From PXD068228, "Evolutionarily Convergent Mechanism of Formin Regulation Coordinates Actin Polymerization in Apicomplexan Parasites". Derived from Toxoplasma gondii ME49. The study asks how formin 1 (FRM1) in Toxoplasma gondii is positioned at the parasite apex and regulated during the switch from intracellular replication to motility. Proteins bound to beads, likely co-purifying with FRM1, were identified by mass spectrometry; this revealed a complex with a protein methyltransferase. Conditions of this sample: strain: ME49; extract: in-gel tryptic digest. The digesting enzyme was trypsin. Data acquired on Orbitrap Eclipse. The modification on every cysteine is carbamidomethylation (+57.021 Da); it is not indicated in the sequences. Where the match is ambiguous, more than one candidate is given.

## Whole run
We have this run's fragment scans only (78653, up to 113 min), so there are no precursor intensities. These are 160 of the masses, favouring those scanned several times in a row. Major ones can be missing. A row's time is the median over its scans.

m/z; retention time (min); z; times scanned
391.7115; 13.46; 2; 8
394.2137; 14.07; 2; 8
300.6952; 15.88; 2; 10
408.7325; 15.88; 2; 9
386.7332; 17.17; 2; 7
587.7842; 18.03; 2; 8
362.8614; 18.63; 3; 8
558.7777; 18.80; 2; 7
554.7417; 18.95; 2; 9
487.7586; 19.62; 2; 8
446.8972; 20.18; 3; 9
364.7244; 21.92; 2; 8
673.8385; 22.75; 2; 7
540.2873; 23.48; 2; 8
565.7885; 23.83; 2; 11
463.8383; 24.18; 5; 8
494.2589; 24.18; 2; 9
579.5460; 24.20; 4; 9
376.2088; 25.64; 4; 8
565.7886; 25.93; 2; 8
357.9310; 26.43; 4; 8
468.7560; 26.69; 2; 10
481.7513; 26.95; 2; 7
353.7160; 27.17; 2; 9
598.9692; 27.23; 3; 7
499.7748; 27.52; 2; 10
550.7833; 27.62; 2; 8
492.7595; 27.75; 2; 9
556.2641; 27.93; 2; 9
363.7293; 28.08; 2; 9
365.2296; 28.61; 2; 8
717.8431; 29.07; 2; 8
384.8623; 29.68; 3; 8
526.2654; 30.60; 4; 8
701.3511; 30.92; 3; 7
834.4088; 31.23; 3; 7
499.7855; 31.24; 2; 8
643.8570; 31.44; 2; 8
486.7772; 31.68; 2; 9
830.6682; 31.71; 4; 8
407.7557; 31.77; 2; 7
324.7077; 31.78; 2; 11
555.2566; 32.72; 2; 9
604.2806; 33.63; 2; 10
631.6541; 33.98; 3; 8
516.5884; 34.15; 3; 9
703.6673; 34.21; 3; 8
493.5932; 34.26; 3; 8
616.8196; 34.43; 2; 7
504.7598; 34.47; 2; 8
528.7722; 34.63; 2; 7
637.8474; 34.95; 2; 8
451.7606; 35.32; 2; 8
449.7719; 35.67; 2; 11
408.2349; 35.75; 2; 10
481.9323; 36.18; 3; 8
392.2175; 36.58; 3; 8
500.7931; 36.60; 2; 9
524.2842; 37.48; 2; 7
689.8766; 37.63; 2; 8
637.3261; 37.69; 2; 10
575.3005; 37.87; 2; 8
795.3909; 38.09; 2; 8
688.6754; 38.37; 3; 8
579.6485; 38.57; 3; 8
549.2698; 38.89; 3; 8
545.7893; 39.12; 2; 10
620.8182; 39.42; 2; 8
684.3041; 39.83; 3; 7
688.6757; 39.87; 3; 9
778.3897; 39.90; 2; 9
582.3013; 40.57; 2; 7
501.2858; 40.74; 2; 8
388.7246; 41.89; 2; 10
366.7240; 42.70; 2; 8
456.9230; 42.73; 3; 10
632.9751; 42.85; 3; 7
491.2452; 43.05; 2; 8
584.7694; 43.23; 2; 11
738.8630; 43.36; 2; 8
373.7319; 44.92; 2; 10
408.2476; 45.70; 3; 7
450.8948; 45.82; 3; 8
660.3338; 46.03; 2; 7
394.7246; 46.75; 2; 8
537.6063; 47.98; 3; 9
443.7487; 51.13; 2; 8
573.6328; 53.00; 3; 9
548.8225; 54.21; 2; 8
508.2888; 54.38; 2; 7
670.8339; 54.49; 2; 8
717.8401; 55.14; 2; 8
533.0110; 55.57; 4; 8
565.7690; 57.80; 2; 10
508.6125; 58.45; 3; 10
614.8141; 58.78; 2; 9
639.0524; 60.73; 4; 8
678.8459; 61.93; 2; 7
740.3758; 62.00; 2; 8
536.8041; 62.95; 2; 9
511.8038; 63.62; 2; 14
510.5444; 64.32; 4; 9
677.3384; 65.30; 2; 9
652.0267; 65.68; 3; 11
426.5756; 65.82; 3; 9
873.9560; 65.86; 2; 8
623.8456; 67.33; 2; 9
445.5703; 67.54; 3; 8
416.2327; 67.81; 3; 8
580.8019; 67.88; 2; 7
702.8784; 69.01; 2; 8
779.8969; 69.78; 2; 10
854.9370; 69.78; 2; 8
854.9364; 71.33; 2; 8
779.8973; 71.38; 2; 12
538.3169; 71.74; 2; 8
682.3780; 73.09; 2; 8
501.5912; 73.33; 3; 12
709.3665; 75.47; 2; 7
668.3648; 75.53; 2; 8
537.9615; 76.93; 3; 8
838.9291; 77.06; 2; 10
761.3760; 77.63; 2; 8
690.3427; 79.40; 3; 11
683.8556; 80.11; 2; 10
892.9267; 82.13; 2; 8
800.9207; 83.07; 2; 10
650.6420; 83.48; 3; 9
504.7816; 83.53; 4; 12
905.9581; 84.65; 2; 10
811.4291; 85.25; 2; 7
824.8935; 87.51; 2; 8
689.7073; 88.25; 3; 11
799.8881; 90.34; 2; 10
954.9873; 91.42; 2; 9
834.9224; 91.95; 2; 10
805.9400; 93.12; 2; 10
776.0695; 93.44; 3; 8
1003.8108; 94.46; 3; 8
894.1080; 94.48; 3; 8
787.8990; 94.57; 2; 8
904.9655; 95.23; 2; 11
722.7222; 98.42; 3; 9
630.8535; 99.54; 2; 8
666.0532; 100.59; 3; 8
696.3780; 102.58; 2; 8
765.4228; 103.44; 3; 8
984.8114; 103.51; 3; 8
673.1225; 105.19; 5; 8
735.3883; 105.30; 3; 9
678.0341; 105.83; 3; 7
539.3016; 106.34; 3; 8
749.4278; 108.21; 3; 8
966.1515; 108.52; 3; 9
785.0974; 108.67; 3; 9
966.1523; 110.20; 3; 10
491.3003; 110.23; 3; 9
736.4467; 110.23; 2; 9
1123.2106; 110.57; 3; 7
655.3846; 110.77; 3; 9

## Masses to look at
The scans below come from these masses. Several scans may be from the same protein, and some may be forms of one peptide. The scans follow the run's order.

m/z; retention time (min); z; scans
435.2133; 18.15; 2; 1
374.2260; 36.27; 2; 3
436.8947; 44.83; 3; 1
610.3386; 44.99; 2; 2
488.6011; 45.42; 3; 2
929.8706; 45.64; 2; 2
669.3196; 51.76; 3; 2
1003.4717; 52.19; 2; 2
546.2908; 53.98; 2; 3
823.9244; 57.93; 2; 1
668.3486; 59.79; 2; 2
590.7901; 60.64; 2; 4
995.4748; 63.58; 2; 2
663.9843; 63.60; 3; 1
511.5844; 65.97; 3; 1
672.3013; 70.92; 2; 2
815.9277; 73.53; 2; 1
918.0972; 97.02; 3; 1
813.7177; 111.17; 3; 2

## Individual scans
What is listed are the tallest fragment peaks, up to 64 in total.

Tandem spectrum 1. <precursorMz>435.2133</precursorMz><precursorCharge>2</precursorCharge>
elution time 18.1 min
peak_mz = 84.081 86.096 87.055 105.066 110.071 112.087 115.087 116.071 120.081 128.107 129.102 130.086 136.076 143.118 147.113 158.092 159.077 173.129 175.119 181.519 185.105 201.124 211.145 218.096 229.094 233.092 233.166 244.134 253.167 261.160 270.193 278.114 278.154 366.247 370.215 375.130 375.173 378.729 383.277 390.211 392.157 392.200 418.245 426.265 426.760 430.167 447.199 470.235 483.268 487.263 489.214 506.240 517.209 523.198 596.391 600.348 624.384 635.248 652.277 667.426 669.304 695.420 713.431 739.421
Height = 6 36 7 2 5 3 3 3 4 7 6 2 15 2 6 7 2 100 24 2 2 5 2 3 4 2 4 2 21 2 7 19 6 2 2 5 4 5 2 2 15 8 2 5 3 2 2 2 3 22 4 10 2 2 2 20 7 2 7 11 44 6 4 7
Sequence: SIYNNMK
Probability correct: 0.99
Protein: P-type Ca(2+) transporter (Q5IH90)
Peak assignments:
Imm-K-NH3: 84.081
Imm-L/I: 86.096
Imm-N: 87.055
y1-H2O: 129.102
y1-NH3: 130.086
Imm-Y: 136.076
y1: 147.113
a2: 173.129
b2: 201.124
internal NN: 229.094
internal YN: 278.114
y2: 278.154
y3-NH3: 375.173
internal YNN: 392.157
y3: 392.200
y4-NH3: 489.214
y4: 506.240
internal YNNM: 523.198
y5-NH3: 652.277
y5: 669.304
Probably mixed in: IRLPSGAR/2 at m/z 435.27, with y1 175.119, b2 270.193, b3 383.277, y4 390.211, y5 487.263, y6 600.348, b6 624.384, b7 695.420

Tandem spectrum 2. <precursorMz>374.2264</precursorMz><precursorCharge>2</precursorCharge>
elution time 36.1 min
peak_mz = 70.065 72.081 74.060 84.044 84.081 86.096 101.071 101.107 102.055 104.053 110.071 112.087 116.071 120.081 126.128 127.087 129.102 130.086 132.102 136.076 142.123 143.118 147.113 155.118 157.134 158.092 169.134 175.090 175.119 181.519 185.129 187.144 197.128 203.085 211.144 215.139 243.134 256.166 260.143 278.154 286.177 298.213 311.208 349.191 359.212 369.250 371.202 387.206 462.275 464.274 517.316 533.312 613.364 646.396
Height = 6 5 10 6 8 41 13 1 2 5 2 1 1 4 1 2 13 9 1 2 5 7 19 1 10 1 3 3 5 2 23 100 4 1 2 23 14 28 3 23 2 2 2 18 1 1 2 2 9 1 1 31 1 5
Sequence: TLALAMK
Probability correct: 0.99
Protein: P-type Ca(2+) transporter (Q5IH90)
Peak assignments:
a1: 74.060
Imm-K-NH3: 84.081
Imm-L/I: 86.096
Imm-K: 101.107
Imm-M: 104.053
y1-H2O: 129.102
y1-NH3: 130.086
y1: 147.113
internal LA-CO: 157.134
internal AM-CO: 175.090
internal LA: 185.129
a2: 187.144
b2-H2O: 197.128
internal AM: 203.085
b2: 215.139
internal ALA: 256.166
y2-H2O: 260.143
y2: 278.154
b3: 286.177
internal LAL: 298.213
y3: 349.191
internal LALA: 369.250
internal ALAM: 387.206
y4: 462.275
y5: 533.312
y6: 646.396

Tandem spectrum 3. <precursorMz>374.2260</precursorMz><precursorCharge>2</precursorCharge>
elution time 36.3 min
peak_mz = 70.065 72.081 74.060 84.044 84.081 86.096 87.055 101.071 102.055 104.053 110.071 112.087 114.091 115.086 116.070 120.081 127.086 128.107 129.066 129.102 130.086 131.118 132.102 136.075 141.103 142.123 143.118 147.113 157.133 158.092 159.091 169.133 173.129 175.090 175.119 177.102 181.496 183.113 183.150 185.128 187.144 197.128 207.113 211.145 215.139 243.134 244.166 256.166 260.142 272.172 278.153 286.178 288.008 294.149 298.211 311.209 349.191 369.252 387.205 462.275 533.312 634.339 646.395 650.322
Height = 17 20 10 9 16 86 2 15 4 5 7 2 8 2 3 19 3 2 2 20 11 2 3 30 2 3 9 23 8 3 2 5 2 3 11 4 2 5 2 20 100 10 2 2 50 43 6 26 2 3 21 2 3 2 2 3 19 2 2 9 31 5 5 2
The same precursor as scan 2 and at about the same time. Shared peaks include that scan's b2, b3, y1, y2, y3, y4, y5 and y6.
Sequence: TLALAMK
Probability correct: 0.99
Protein: P-type Ca(2+) transporter (Q5IH90)
Peak assignments:
a1: 74.060
Imm-K-NH3: 84.081
Imm-L/I: 86.096
Imm-M: 104.053
y1-H2O: 129.102
y1-NH3: 130.086
y1: 147.113
internal LA-CO: 157.133
internal LA: 185.128
a2: 187.144
b2-H2O: 197.128
b2: 215.139
internal ALA: 256.166
y2-H2O: 260.142
y2: 278.153
b3: 286.178
internal LAL: 298.211
y3: 349.191
internal LALA: 369.252
internal ALAM: 387.205
y4: 462.275
y5: 533.312
y6: 646.395

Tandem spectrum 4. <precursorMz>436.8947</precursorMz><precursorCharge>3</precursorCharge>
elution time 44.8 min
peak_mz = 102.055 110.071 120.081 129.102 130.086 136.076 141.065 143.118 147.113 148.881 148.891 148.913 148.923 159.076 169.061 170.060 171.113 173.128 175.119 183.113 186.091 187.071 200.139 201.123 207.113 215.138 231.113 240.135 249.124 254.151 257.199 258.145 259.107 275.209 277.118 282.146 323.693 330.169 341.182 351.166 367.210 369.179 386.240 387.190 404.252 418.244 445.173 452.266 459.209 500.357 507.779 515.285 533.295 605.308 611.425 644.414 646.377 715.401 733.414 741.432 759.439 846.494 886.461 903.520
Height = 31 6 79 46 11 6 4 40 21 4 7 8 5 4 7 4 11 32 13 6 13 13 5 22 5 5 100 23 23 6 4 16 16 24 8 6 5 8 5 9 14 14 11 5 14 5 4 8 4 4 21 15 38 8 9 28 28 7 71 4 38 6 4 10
Sequence: EFEGLSLEEKK
Probability correct: 0.99
Protein: P-type Ca(2+) transporter (Q5IH90)
Peak assignments:
a1: 102.055
Imm-F: 120.081
y1-H2O: 129.102
y1-NH3: 130.086
internal GL-CO: 143.118
y1: 147.113
internal EG-CO: 159.076
internal EG-H2O: 169.061
internal GL: 171.113
internal LS-CO: 173.128
internal LS-H2O: 183.113
internal EG: 187.071
internal LS: 201.123
a2: 249.124
y2-H2O: 257.199
y4-H2O++: 258.145
b2-H2O: 259.107
y2: 275.209
b2: 277.118
y5++: 323.693
internal SLE: 330.169
y6++: 367.210
internal EEK-H2O: 369.179
y3-H2O: 386.240
internal EEK: 387.190
y3: 404.252
b4-H2O: 445.173
y8++: 452.266
internal SLEE: 459.209
y9-H2O++: 507.779
y4-H2O: 515.285
y4: 533.295
y5: 646.377
y6-H2O: 715.401
y6: 733.414
y7: 846.494
y8: 903.520

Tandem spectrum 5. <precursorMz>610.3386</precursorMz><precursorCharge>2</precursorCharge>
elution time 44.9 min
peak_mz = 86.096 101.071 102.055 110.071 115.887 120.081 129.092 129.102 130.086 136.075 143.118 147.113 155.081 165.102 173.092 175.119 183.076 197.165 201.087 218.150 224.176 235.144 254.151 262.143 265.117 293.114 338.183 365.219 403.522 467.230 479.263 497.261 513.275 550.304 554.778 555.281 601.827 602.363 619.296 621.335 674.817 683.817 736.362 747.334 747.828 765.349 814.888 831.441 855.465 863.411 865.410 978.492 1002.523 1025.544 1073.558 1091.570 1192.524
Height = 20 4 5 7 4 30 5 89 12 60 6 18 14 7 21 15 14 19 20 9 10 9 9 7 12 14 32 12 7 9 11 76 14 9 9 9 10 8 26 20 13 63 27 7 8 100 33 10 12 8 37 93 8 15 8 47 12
Sequence: KLLEDAANFAK
Probability correct: 0.99
Protein: P-type Ca(2+) transporter (Q5IH90)
Peak assignments:
Imm-L/I: 86.096
Imm-E: 102.055
Imm-F: 120.081
y1-H2O: 129.102
y1-NH3: 130.086
y1: 147.113
y2: 218.150
b2-H2O: 224.176
y3: 365.219
y4: 479.263
y5: 550.304
p-NH3++: 601.827
y6: 621.335
y7: 736.362
b8: 855.465
y8: 865.410
y9: 978.492
b9: 1002.523
b10: 1073.558
y10: 1091.570

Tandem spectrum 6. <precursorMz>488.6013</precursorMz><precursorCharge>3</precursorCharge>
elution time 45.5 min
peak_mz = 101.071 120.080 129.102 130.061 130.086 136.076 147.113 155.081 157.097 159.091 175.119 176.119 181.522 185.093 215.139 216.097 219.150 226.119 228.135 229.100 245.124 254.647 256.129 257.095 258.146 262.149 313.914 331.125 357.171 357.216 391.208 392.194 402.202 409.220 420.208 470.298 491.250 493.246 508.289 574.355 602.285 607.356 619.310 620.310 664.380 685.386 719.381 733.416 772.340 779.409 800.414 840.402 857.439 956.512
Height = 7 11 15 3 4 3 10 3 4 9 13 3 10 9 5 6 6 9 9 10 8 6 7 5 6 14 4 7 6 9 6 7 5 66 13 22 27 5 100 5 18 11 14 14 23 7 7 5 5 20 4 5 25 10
Sequence: KEVLSQDGVVFSR
Probability correct: 0.99
Protein: P-type Ca(2+) transporter (Q5IH90)
Peak assignments:
Imm-Q: 101.071
Imm-F: 120.080
internal GV-CO: 129.102
internal GV: 157.097
y1: 175.119
internal SQ: 216.097
y2-NH3: 245.124
y4++: 254.647
b2: 258.146
y2: 262.149
internal SQD: 331.125
b3: 357.216
y3-H2O: 391.208
y3-NH3: 392.194
y3: 409.220
b4: 470.298
y4: 508.289
y5: 607.356
y6: 664.380
b6: 685.386
y7: 779.409
b7: 800.414
b8-NH3: 840.402
b8: 857.439
b9: 956.512

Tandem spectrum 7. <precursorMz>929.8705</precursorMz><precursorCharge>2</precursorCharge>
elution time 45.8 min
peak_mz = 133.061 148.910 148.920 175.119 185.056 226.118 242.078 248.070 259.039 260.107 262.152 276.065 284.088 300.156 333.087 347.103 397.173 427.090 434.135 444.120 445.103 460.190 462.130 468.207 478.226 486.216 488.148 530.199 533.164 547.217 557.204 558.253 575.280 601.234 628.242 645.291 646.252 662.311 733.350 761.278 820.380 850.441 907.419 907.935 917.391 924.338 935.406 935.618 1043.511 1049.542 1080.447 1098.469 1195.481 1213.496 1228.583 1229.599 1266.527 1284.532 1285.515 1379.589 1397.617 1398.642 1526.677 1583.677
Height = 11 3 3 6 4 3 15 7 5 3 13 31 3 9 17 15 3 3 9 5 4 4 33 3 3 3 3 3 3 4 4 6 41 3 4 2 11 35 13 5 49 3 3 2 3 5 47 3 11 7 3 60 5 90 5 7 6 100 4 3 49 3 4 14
Sequence: DCGELADYDSASPSESR
Probability correct: 0.99
Protein: P-type Ca(2+) transporter (Q5IH90)
Peak assignments:
y1: 175.119
a2: 248.070
y2: 262.152
b2: 276.065
internal GEL: 300.156
b3: 333.087
internal CGE: 347.103
a4: 434.135
b4-H2O: 444.120
internal CGEL: 460.190
b4: 462.130
y9++: 468.207
y4: 478.226
b5-H2O: 557.204
y5-NH3: 558.253
y5: 575.280
b6-H2O: 628.242
y6-NH3: 645.291
b6: 646.252
y6: 662.311
y7: 733.350
b7: 761.278
y8: 820.380
y9-H2O: 917.391
b8: 924.338
y9: 935.406
y10: 1098.469
y11-H2O: 1195.481
y11: 1213.496
y12-H2O: 1266.527
y12: 1284.532
y13: 1397.617
y14: 1526.677
y15: 1583.677

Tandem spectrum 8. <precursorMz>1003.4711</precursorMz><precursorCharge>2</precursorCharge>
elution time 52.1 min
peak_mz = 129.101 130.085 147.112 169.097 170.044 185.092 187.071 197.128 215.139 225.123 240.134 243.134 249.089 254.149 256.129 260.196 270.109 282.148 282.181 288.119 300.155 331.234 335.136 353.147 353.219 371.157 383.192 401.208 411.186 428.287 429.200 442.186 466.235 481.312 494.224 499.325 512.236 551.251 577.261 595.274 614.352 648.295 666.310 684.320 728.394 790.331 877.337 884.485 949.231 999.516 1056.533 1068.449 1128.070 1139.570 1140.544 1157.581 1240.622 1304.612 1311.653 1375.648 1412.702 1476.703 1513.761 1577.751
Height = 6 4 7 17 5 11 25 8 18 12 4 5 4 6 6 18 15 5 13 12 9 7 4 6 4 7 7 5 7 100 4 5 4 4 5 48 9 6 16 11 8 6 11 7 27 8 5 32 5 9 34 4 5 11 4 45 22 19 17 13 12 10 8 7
Sequence: ELGETTAM(ox)TGDGVNDAPALK
Probability correct: 0.99
Protein: P-type Ca(2+) transporter (Q5IH90)
Peak assignments:
y1-H2O: 129.101
y1-NH3: 130.085
y1: 147.112
internal AP: 169.097
internal GE: 187.071
a2: 215.139
b2-H2O: 225.123
internal APA: 240.134
b2: 243.134
internal M(ox)T: 249.089
y2: 260.196
internal GET-H2O: 270.109
b3-H2O: 282.148
internal PAL: 282.181
internal GET: 288.119
b3: 300.155
y3: 331.234
internal APAL: 353.219
b4-H2O: 411.186
y4: 428.287
b4: 429.200
y5: 499.325
b5-H2O: 512.236
y6: 614.352
b7-H2O: 684.320
y7: 728.394
y9: 884.485
y10: 999.516
y11: 1056.533
y12-H2O: 1139.570
y12-NH3: 1140.544
y12: 1157.581
y13-CH4SO: 1240.622
y13: 1304.612
y14-CH4SO: 1311.653
y14: 1375.648
y15-CH4SO: 1412.702
y15: 1476.703
y16-CH4SO: 1513.761
y16: 1577.751

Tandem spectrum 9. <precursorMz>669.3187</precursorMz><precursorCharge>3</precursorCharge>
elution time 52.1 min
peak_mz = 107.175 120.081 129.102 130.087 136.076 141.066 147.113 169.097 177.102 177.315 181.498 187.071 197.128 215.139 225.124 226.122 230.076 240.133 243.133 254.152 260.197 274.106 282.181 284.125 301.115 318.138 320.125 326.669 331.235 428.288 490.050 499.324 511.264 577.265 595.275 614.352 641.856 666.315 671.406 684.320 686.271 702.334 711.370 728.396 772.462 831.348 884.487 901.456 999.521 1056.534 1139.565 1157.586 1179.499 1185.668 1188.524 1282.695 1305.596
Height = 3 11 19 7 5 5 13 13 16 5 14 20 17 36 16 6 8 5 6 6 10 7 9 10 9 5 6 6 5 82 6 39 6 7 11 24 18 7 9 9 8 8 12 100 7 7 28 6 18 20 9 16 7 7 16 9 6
Same neutral mass as scan 8, at another charge and at about the same time. Recurring here: that scan's y4, y5, y6, y7, y9, y10, y11 and y12.
Sequence: ELGETTAM(ox)TGDGVNDAPALK
Probability correct: 0.99
Protein: P-type Ca(2+) transporter (Q5IH90)
Peak assignments:
y1-H2O: 129.102
y1-NH3: 130.087
y1: 147.113
internal AP: 169.097
internal GE: 187.071
a2: 215.139
b2-H2O: 225.124
internal ND: 230.076
internal APA: 240.133
b2: 243.133
y2: 260.197
internal TGD: 274.106
internal PAL: 282.181
internal DAP: 284.125
internal NDA: 301.115
y3: 331.235
y4: 428.288
y5: 499.324
y6: 614.352
b7-H2O: 684.320
b7: 702.334
y7-NH3: 711.370
y7: 728.396
b8-H2O: 831.348
y9: 884.487
y10: 999.521
y11: 1056.534
y12-H2O: 1139.565
y12: 1157.586
b12: 1179.499

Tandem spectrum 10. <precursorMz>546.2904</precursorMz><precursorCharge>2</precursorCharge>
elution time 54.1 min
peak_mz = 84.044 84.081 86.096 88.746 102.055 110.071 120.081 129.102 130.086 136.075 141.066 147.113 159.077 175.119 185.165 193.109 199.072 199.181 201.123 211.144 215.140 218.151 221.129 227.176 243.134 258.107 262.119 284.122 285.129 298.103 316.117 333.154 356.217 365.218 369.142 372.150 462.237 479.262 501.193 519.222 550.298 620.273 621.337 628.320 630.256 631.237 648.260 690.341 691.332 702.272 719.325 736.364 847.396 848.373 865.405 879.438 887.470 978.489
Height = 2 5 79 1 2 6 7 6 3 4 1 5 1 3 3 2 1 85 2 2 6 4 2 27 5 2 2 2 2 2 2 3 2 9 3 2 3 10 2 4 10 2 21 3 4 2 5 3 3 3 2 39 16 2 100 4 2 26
Compared with scan 5, this peptide measures about 128.10 Da lighter. The peaks in common include scan 5's y2, y3, y4, y5, y6, y7, y8 and y9.
Sequence: LLEDAANFAK
Probability correct: 0.99
Protein: P-type Ca(2+) transporter (Q5IH90)
Peak assignments:
Imm-E-H2O: 84.044
Imm-K-NH3: 84.081
Imm-L/I: 86.096
Imm-E: 102.055
Imm-F: 120.081
y1-H2O: 129.102
y1-NH3: 130.086
y1: 147.113
a2: 199.181
y2-NH3: 201.123
internal LE-CO: 215.140
y2: 218.151
b2: 227.176
internal LE: 243.134
internal DAA: 258.107
internal NF: 262.119
internal ANF: 333.154
b3: 356.217
y3: 365.218
internal DAAN: 372.150
y4-NH3: 462.237
y4: 479.262
y5: 550.298
y6: 621.337
y7: 736.364
y8-H2O: 847.396
y8-NH3: 848.373
y8: 865.405
y9: 978.489

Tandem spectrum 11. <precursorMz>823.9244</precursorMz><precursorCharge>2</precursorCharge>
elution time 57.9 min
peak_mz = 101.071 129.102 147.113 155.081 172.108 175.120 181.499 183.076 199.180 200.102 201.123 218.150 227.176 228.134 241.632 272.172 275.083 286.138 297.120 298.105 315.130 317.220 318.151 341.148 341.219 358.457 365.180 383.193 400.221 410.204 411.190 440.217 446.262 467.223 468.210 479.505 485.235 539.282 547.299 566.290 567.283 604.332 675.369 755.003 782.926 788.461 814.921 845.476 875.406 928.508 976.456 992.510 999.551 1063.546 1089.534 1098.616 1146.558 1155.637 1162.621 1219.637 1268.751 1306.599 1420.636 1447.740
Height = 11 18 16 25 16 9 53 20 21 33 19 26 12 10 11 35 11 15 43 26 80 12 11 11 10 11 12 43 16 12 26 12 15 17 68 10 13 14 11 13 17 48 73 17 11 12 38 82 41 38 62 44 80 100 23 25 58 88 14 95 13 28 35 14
Sequence: QADIGVAM(ox)GIAGTEVAK
Probability correct: 0.99
Protein: P-type Ca(2+) transporter (Q5IH90)
Peak assignments:
a1: 101.071
y1-H2O: 129.102
y1: 147.113
a2: 172.108
b2-NH3: 183.076
b2: 200.102
y2-NH3: 201.123
y2: 218.150
internal GVA: 228.134
internal DIG: 286.138
b3-H2O: 297.120
b3-NH3: 298.105
b3: 315.130
y3: 317.220
internal VAM(ox): 318.151
b4-H2O: 410.204
b4-NH3: 411.190
y4: 446.262
b5-H2O: 467.223
b5-NH3: 468.210
b5: 485.235
b6-H2O: 566.290
b6-NH3: 567.283
y6: 604.332
y7: 675.369
y8: 788.461
p-H2O++: 814.921
y9: 845.476
y10-CH4SO: 928.508
y10: 992.510
y11-CH4SO: 999.551
y11: 1063.546
y12-CH4SO: 1098.616
y13-CH4SO: 1155.637
y12: 1162.621
y13: 1219.637
y15: 1447.740
Probably mixed in: ILNCGLTSCENIPR/2 at m/z 823.90, with y1 175.120, b2 227.176, y2 272.172, b3 341.219, y7 875.406, y8 976.456, y9 1089.534, y10 1146.558, y12 1420.636

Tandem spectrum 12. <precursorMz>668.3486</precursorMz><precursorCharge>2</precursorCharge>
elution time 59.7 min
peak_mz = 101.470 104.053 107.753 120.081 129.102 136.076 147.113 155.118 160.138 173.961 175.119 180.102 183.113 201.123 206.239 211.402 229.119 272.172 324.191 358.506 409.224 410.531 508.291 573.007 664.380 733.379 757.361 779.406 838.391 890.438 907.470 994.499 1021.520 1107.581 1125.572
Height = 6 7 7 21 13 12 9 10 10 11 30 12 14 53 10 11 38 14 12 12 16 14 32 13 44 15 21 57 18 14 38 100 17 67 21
Compared with scan 6, the neutral mass is about 128.10 Da lighter. The peaks in common include that scan's y1, y3, y4, y6 and y7. Moved by the same mass: scan 6's b3 to 229.119 (b2 here).
Sequence: EVLSQDGVVFSR
Probability correct: 0.99
Protein: P-type Ca(2+) transporter (Q5IH90)
Peak assignments:
Imm-F: 120.081
y1: 175.119
a2: 201.123
b2: 229.119
b3-H2O: 324.191
y3: 409.224
y4: 508.291
y6: 664.380
y7: 779.406
y8-NH3: 890.438
y8: 907.470
y9: 994.499
y10: 1107.581

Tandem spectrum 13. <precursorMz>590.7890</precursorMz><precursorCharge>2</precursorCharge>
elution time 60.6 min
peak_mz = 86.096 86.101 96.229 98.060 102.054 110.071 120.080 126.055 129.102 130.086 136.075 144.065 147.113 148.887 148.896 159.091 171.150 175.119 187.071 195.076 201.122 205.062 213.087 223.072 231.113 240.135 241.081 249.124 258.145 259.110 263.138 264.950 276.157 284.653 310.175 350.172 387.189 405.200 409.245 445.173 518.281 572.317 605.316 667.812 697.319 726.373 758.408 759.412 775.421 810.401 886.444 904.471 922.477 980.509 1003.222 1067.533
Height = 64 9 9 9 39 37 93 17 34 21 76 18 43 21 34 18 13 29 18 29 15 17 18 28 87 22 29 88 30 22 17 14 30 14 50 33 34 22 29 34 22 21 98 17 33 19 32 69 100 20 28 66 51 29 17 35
Relative to scan 4, this peptide measures about 128.10 Da lighter. Shared peaks include scan 4's y1. Moved by the same mass: that scan's y3 to 276.157 (y2 here), y4 to 405.200 (y3 here), y5 to 518.281 (y4 here), y6 to 605.316 (y5 here), y8 to 775.421 (y7 here).
Sequence: EFEGLSLEEK
Probability correct: 0.99
Protein: P-type Ca(2+) transporter (Q5IH90)
Peak assignments:
Imm-L/I: 86.096
a1: 102.054
Imm-F: 120.080
y1-H2O: 129.102
y1-NH3: 130.086
y1: 147.113
internal EG: 187.071
a2: 249.124
y2-H2O: 258.145
b2-H2O: 259.110
y2: 276.157
y3-H2O: 387.189
y3: 405.200
b4-H2O: 445.173
y4: 518.281
y5: 605.316
y7-NH3: 758.408
y7: 775.421
y8-H2O: 886.444
y8: 904.471

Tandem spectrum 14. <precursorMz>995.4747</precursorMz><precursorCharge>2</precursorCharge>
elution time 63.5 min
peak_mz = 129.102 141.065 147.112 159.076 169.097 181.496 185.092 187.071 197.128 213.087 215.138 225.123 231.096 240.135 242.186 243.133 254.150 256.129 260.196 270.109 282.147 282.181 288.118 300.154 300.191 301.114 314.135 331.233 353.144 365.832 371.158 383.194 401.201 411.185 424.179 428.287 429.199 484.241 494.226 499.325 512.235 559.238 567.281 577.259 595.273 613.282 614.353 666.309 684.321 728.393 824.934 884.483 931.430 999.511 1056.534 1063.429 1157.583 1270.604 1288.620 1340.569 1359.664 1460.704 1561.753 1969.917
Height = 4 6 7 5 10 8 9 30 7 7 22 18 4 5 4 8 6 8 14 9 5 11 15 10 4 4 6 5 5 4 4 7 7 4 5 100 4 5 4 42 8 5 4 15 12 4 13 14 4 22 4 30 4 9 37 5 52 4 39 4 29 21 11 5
Compared with scan 8, the neutral mass is about 15.99 Da lighter. Shared peaks include scan 8's y4, y5, y6, y7, y9, y10, y11 and y12. Shifted by that mass: that scan's y13 to 1288.620, y14 to 1359.664, y15 to 1460.704, y16 to 1561.753.
Sequence: ELGETTAMTGDGVNDAPALK
Probability correct: 0.99
Protein: P-type Ca(2+) transporter (Q5IH90)
Peak assignments:
y1-H2O: 129.102
internal TG-H2O: 141.065
y1: 147.112
internal TG: 159.076
internal AP: 169.097
internal GE: 187.071
internal ET-H2O: 213.087
a2: 215.138
b2-H2O: 225.123
internal ET: 231.096
internal APA: 240.135
y2-H2O: 242.186
b2: 243.133
y2: 260.196
internal GET-H2O: 270.109
b3-H2O: 282.147
internal PAL: 282.181
internal GET: 288.118
b3: 300.154
internal NDA: 301.114
y3: 331.233
a4: 401.201
b4-H2O: 411.185
y4: 428.287
b4: 429.199
y5: 499.325
b5-H2O: 512.235
b6-H2O: 613.282
y6: 614.353
b7-H2O: 684.321
y7: 728.393
y9: 884.483
y10: 999.511
y11: 1056.534
y12: 1157.583
y13-H2O: 1270.604
y13: 1288.620
y14: 1359.664
y15: 1460.704
y16: 1561.753

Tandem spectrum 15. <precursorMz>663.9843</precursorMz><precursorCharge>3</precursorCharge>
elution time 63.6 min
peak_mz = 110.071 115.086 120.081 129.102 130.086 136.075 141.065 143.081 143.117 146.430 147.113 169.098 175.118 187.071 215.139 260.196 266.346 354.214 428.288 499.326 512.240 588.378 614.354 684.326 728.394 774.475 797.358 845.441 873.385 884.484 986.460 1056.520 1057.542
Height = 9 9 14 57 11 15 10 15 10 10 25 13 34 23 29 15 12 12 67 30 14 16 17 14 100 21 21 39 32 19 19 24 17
The same neutral mass as scan 14, at another charge and at about the same time. Shared peaks include that scan's y1, y2, y4, y5, y6, y7, y9 and y11.
Sequence: ELGETTAMTGDGVNDAPALK
Probability correct: 0.90
Protein: P-type Ca(2+) transporter (Q5IH90)
Peak assignments:
y1-H2O: 129.102
y1-NH3: 130.086
y1: 147.113
internal AP: 169.098
internal GE: 187.071
a2: 215.139
y2: 260.196
y4: 428.288
y5: 499.326
b5-H2O: 512.240
y6: 614.354
b7-H2O: 684.326
y7: 728.394
y9: 884.484
y11: 1056.520

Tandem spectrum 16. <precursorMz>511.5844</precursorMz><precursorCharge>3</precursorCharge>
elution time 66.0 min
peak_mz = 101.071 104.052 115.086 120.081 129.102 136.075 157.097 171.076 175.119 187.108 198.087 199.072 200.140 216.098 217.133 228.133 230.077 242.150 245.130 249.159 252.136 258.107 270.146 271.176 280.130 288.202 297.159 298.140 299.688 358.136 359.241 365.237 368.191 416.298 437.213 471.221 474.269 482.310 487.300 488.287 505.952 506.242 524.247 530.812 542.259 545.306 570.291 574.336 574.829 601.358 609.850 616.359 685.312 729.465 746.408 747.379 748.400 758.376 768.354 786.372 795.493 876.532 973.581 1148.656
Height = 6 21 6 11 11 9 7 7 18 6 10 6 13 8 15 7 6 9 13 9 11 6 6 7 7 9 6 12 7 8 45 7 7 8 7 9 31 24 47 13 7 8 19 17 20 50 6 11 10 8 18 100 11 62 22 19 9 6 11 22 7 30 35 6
Sequence: IQNDVDTMAADALR
Probability correct: 0.99
Protein: P-type Ca(2+) transporter (Q5IH90)
Peak assignments:
Imm-Q: 101.071
Imm-M: 104.052
y1: 175.119
b2: 242.150
internal AAD: 258.107
y2-NH3: 271.176
y2: 288.202
internal QND: 358.136
y3: 359.241
b4: 471.221
y4: 474.269
y5: 545.306
b5: 570.291
b6: 685.312
y7: 747.379
b7-H2O: 768.354
b7: 786.372
Probably mixed in: QSVASSPFLEALRK/3 at m/z 511.62, with b2 216.098, y3 416.298, y6 729.465, y7 876.532, y8 973.581

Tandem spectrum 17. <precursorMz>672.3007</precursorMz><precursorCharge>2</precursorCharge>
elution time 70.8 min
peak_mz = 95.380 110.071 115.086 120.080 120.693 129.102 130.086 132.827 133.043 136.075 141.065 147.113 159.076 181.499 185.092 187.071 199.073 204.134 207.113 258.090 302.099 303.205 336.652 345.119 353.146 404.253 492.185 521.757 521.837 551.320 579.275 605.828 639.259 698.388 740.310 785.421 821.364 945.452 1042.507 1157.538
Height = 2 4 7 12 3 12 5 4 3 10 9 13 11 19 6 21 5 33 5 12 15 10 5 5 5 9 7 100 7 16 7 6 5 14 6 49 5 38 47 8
Sequence: ADDPCSFFTVGK
Probability correct: 0.99
Protein: P-type Ca(2+) transporter (Q5IH90)
Peak assignments:
Imm-F: 120.080
y1-H2O: 129.102
y1-NH3: 130.086
Imm-C(cam): 133.043
y1: 147.113
a2: 159.076
b2: 187.071
y2: 204.134
internal PC: 258.090
b3: 302.099
y3: 303.205
y4: 404.253
y9++: 521.757
y5: 551.320
y10++: 579.275
internal PCSFF: 639.259
y6: 698.388
internal PCSFFT: 740.310
y7: 785.421
y8: 945.452
y9: 1042.507
y10: 1157.538

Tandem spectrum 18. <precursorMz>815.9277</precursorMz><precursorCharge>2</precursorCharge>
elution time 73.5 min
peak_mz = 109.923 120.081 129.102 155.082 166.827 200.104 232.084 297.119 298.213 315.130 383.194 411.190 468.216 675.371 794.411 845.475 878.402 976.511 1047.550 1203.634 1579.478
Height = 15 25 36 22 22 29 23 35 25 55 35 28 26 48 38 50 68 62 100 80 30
Against scan 11, the neutral mass is about 15.99 Da lighter. Recurring here: that scan's b2, b3, y7 and y9. Shifted by that mass: scan 11's y10 to 976.511, y11 to 1047.550, y13 to 1203.634.
Sequence: QADIGVAMGIAGTEVAK
Probability correct: 0.90
Protein: P-type Ca(2+) transporter (Q5IH90)
Peak assignments:
y1-H2O: 129.102
b2: 200.104
b3-H2O: 297.119
b3: 315.130
b4-NH3: 411.190
b5-NH3: 468.216
y7: 675.371
y9: 845.475
y10: 976.511
y11: 1047.550
y13: 1203.634

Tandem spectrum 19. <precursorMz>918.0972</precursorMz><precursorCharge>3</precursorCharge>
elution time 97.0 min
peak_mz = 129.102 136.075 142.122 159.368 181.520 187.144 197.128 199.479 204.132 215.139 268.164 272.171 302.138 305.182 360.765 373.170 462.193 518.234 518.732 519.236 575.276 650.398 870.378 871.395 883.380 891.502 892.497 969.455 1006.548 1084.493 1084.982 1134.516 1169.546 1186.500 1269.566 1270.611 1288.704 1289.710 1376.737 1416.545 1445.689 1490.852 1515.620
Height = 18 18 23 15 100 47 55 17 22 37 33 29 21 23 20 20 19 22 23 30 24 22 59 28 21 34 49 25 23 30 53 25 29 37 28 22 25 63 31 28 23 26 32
Sequence: LTAEAVASMIHIVDDGCVGNCSFTGK
Probability correct: 0.90
Protein: P-type Ca(2+) transporter (Q5IH90)
Peak assignments:
y1-H2O: 129.102
a2: 187.144
b2-H2O: 197.128
y2: 204.132
b2: 215.139
b3-H2O: 268.164
y3: 305.182
internal TAEA: 373.170
y8: 870.378
y16++: 883.380
y9: 969.455
y20++: 1084.493
y22++: 1169.546
y11: 1186.500
y24++: 1269.566
y13: 1416.545
y14: 1515.620

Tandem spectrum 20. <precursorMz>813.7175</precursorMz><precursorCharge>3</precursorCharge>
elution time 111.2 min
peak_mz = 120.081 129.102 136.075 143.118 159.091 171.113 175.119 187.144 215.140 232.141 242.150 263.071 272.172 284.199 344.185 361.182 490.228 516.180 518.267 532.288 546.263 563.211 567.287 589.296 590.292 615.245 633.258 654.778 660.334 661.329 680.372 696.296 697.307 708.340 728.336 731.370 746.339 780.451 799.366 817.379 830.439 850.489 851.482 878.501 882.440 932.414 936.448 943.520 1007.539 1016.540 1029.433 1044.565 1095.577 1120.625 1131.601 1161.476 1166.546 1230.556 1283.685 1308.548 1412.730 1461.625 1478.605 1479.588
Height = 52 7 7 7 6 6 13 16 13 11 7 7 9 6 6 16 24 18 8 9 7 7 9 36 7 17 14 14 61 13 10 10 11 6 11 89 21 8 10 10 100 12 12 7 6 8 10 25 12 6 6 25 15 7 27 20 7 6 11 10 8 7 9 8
Sequence: EAADM(ox)VLADDNFSTIVAAVEEGR
Probability correct: 0.99
Protein: P-type Ca(2+) transporter (Q5IH90)
Peak assignments:
Imm-F: 120.081
internal VA-CO: 143.118
internal VA: 171.113
y1: 175.119
internal TI-CO: 187.144
internal TI: 215.140
y2: 232.141
internal VAA: 242.150
internal DM(ox): 263.071
internal VLA: 284.199
y3: 361.182
y4: 490.228
b5-H2O: 516.180
y5: 589.296
b6-H2O: 615.245
b6: 633.258
y6: 660.334
b7-H2O: 728.336
y7: 731.370
b7: 746.339
b8-H2O: 799.366
b8: 817.379
y8: 830.439
b9: 932.414
y9: 943.520
b10-H2O: 1029.433
y10: 1044.565
y11: 1131.601
b11: 1161.476
b12: 1308.548
b14-H2O: 1478.605
b14-NH3: 1479.588

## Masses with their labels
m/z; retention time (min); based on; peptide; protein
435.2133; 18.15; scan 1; SIYNNMK; P-type Ca(2+) transporter (Q5IH90)
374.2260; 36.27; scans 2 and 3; TLALAMK; P-type Ca(2+) transporter (Q5IH90)
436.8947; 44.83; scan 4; EFEGLSLEEKK; P-type Ca(2+) transporter (Q5IH90)
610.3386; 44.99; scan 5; KLLEDAANFAK; P-type Ca(2+) transporter (Q5IH90)
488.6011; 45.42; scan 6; KEVLSQDGVVFSR; P-type Ca(2+) transporter (Q5IH90)
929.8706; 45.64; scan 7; DCGELADYDSASPSESR; P-type Ca(2+) transporter (Q5IH90)
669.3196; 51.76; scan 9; ELGETTAM(ox)TGDGVNDAPALK; P-type Ca(2+) transporter (Q5IH90)
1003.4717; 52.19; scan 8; ELGETTAM(ox)TGDGVNDAPALK; P-type Ca(2+) transporter (Q5IH90)
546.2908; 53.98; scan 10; LLEDAANFAK; P-type Ca(2+) transporter (Q5IH90)
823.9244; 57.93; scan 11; QADIGVAM(ox)GIAGTEVAK; P-type Ca(2+) transporter (Q5IH90)
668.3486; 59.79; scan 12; EVLSQDGVVFSR; P-type Ca(2+) transporter (Q5IH90)
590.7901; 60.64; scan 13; EFEGLSLEEK; P-type Ca(2+) transporter (Q5IH90)
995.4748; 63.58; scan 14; ELGETTAMTGDGVNDAPALK; P-type Ca(2+) transporter (Q5IH90)
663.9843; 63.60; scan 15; ELGETTAMTGDGVNDAPALK; P-type Ca(2+) transporter (Q5IH90)
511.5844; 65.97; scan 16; IQNDVDTMAADALR; P-type Ca(2+) transporter (Q5IH90)
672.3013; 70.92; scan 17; ADDPCSFFTVGK; P-type Ca(2+) transporter (Q5IH90)
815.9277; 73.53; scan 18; QADIGVAMGIAGTEVAK; P-type Ca(2+) transporter (Q5IH90)
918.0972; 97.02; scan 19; LTAEAVASMIHIVDDGCVGNCSFTGK; P-type Ca(2+) transporter (Q5IH90)
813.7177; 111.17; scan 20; EAADM(ox)VLADDNFSTIVAAVEEGR; P-type Ca(2+) transporter (Q5IH90)

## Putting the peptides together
- Scans 1, 2, 3, 4, 5, 6, 7, 8, 9, 10, 11, 12, 13, 14, 15, 16, 17, 18, 19 and 20: 15 peptides of P-type Ca(2+) transporter (Q5IH90). These scans cover residues 598-618, 620-636, 641-651, 695-743, 758-824 and 963-974 of its 1093 residues.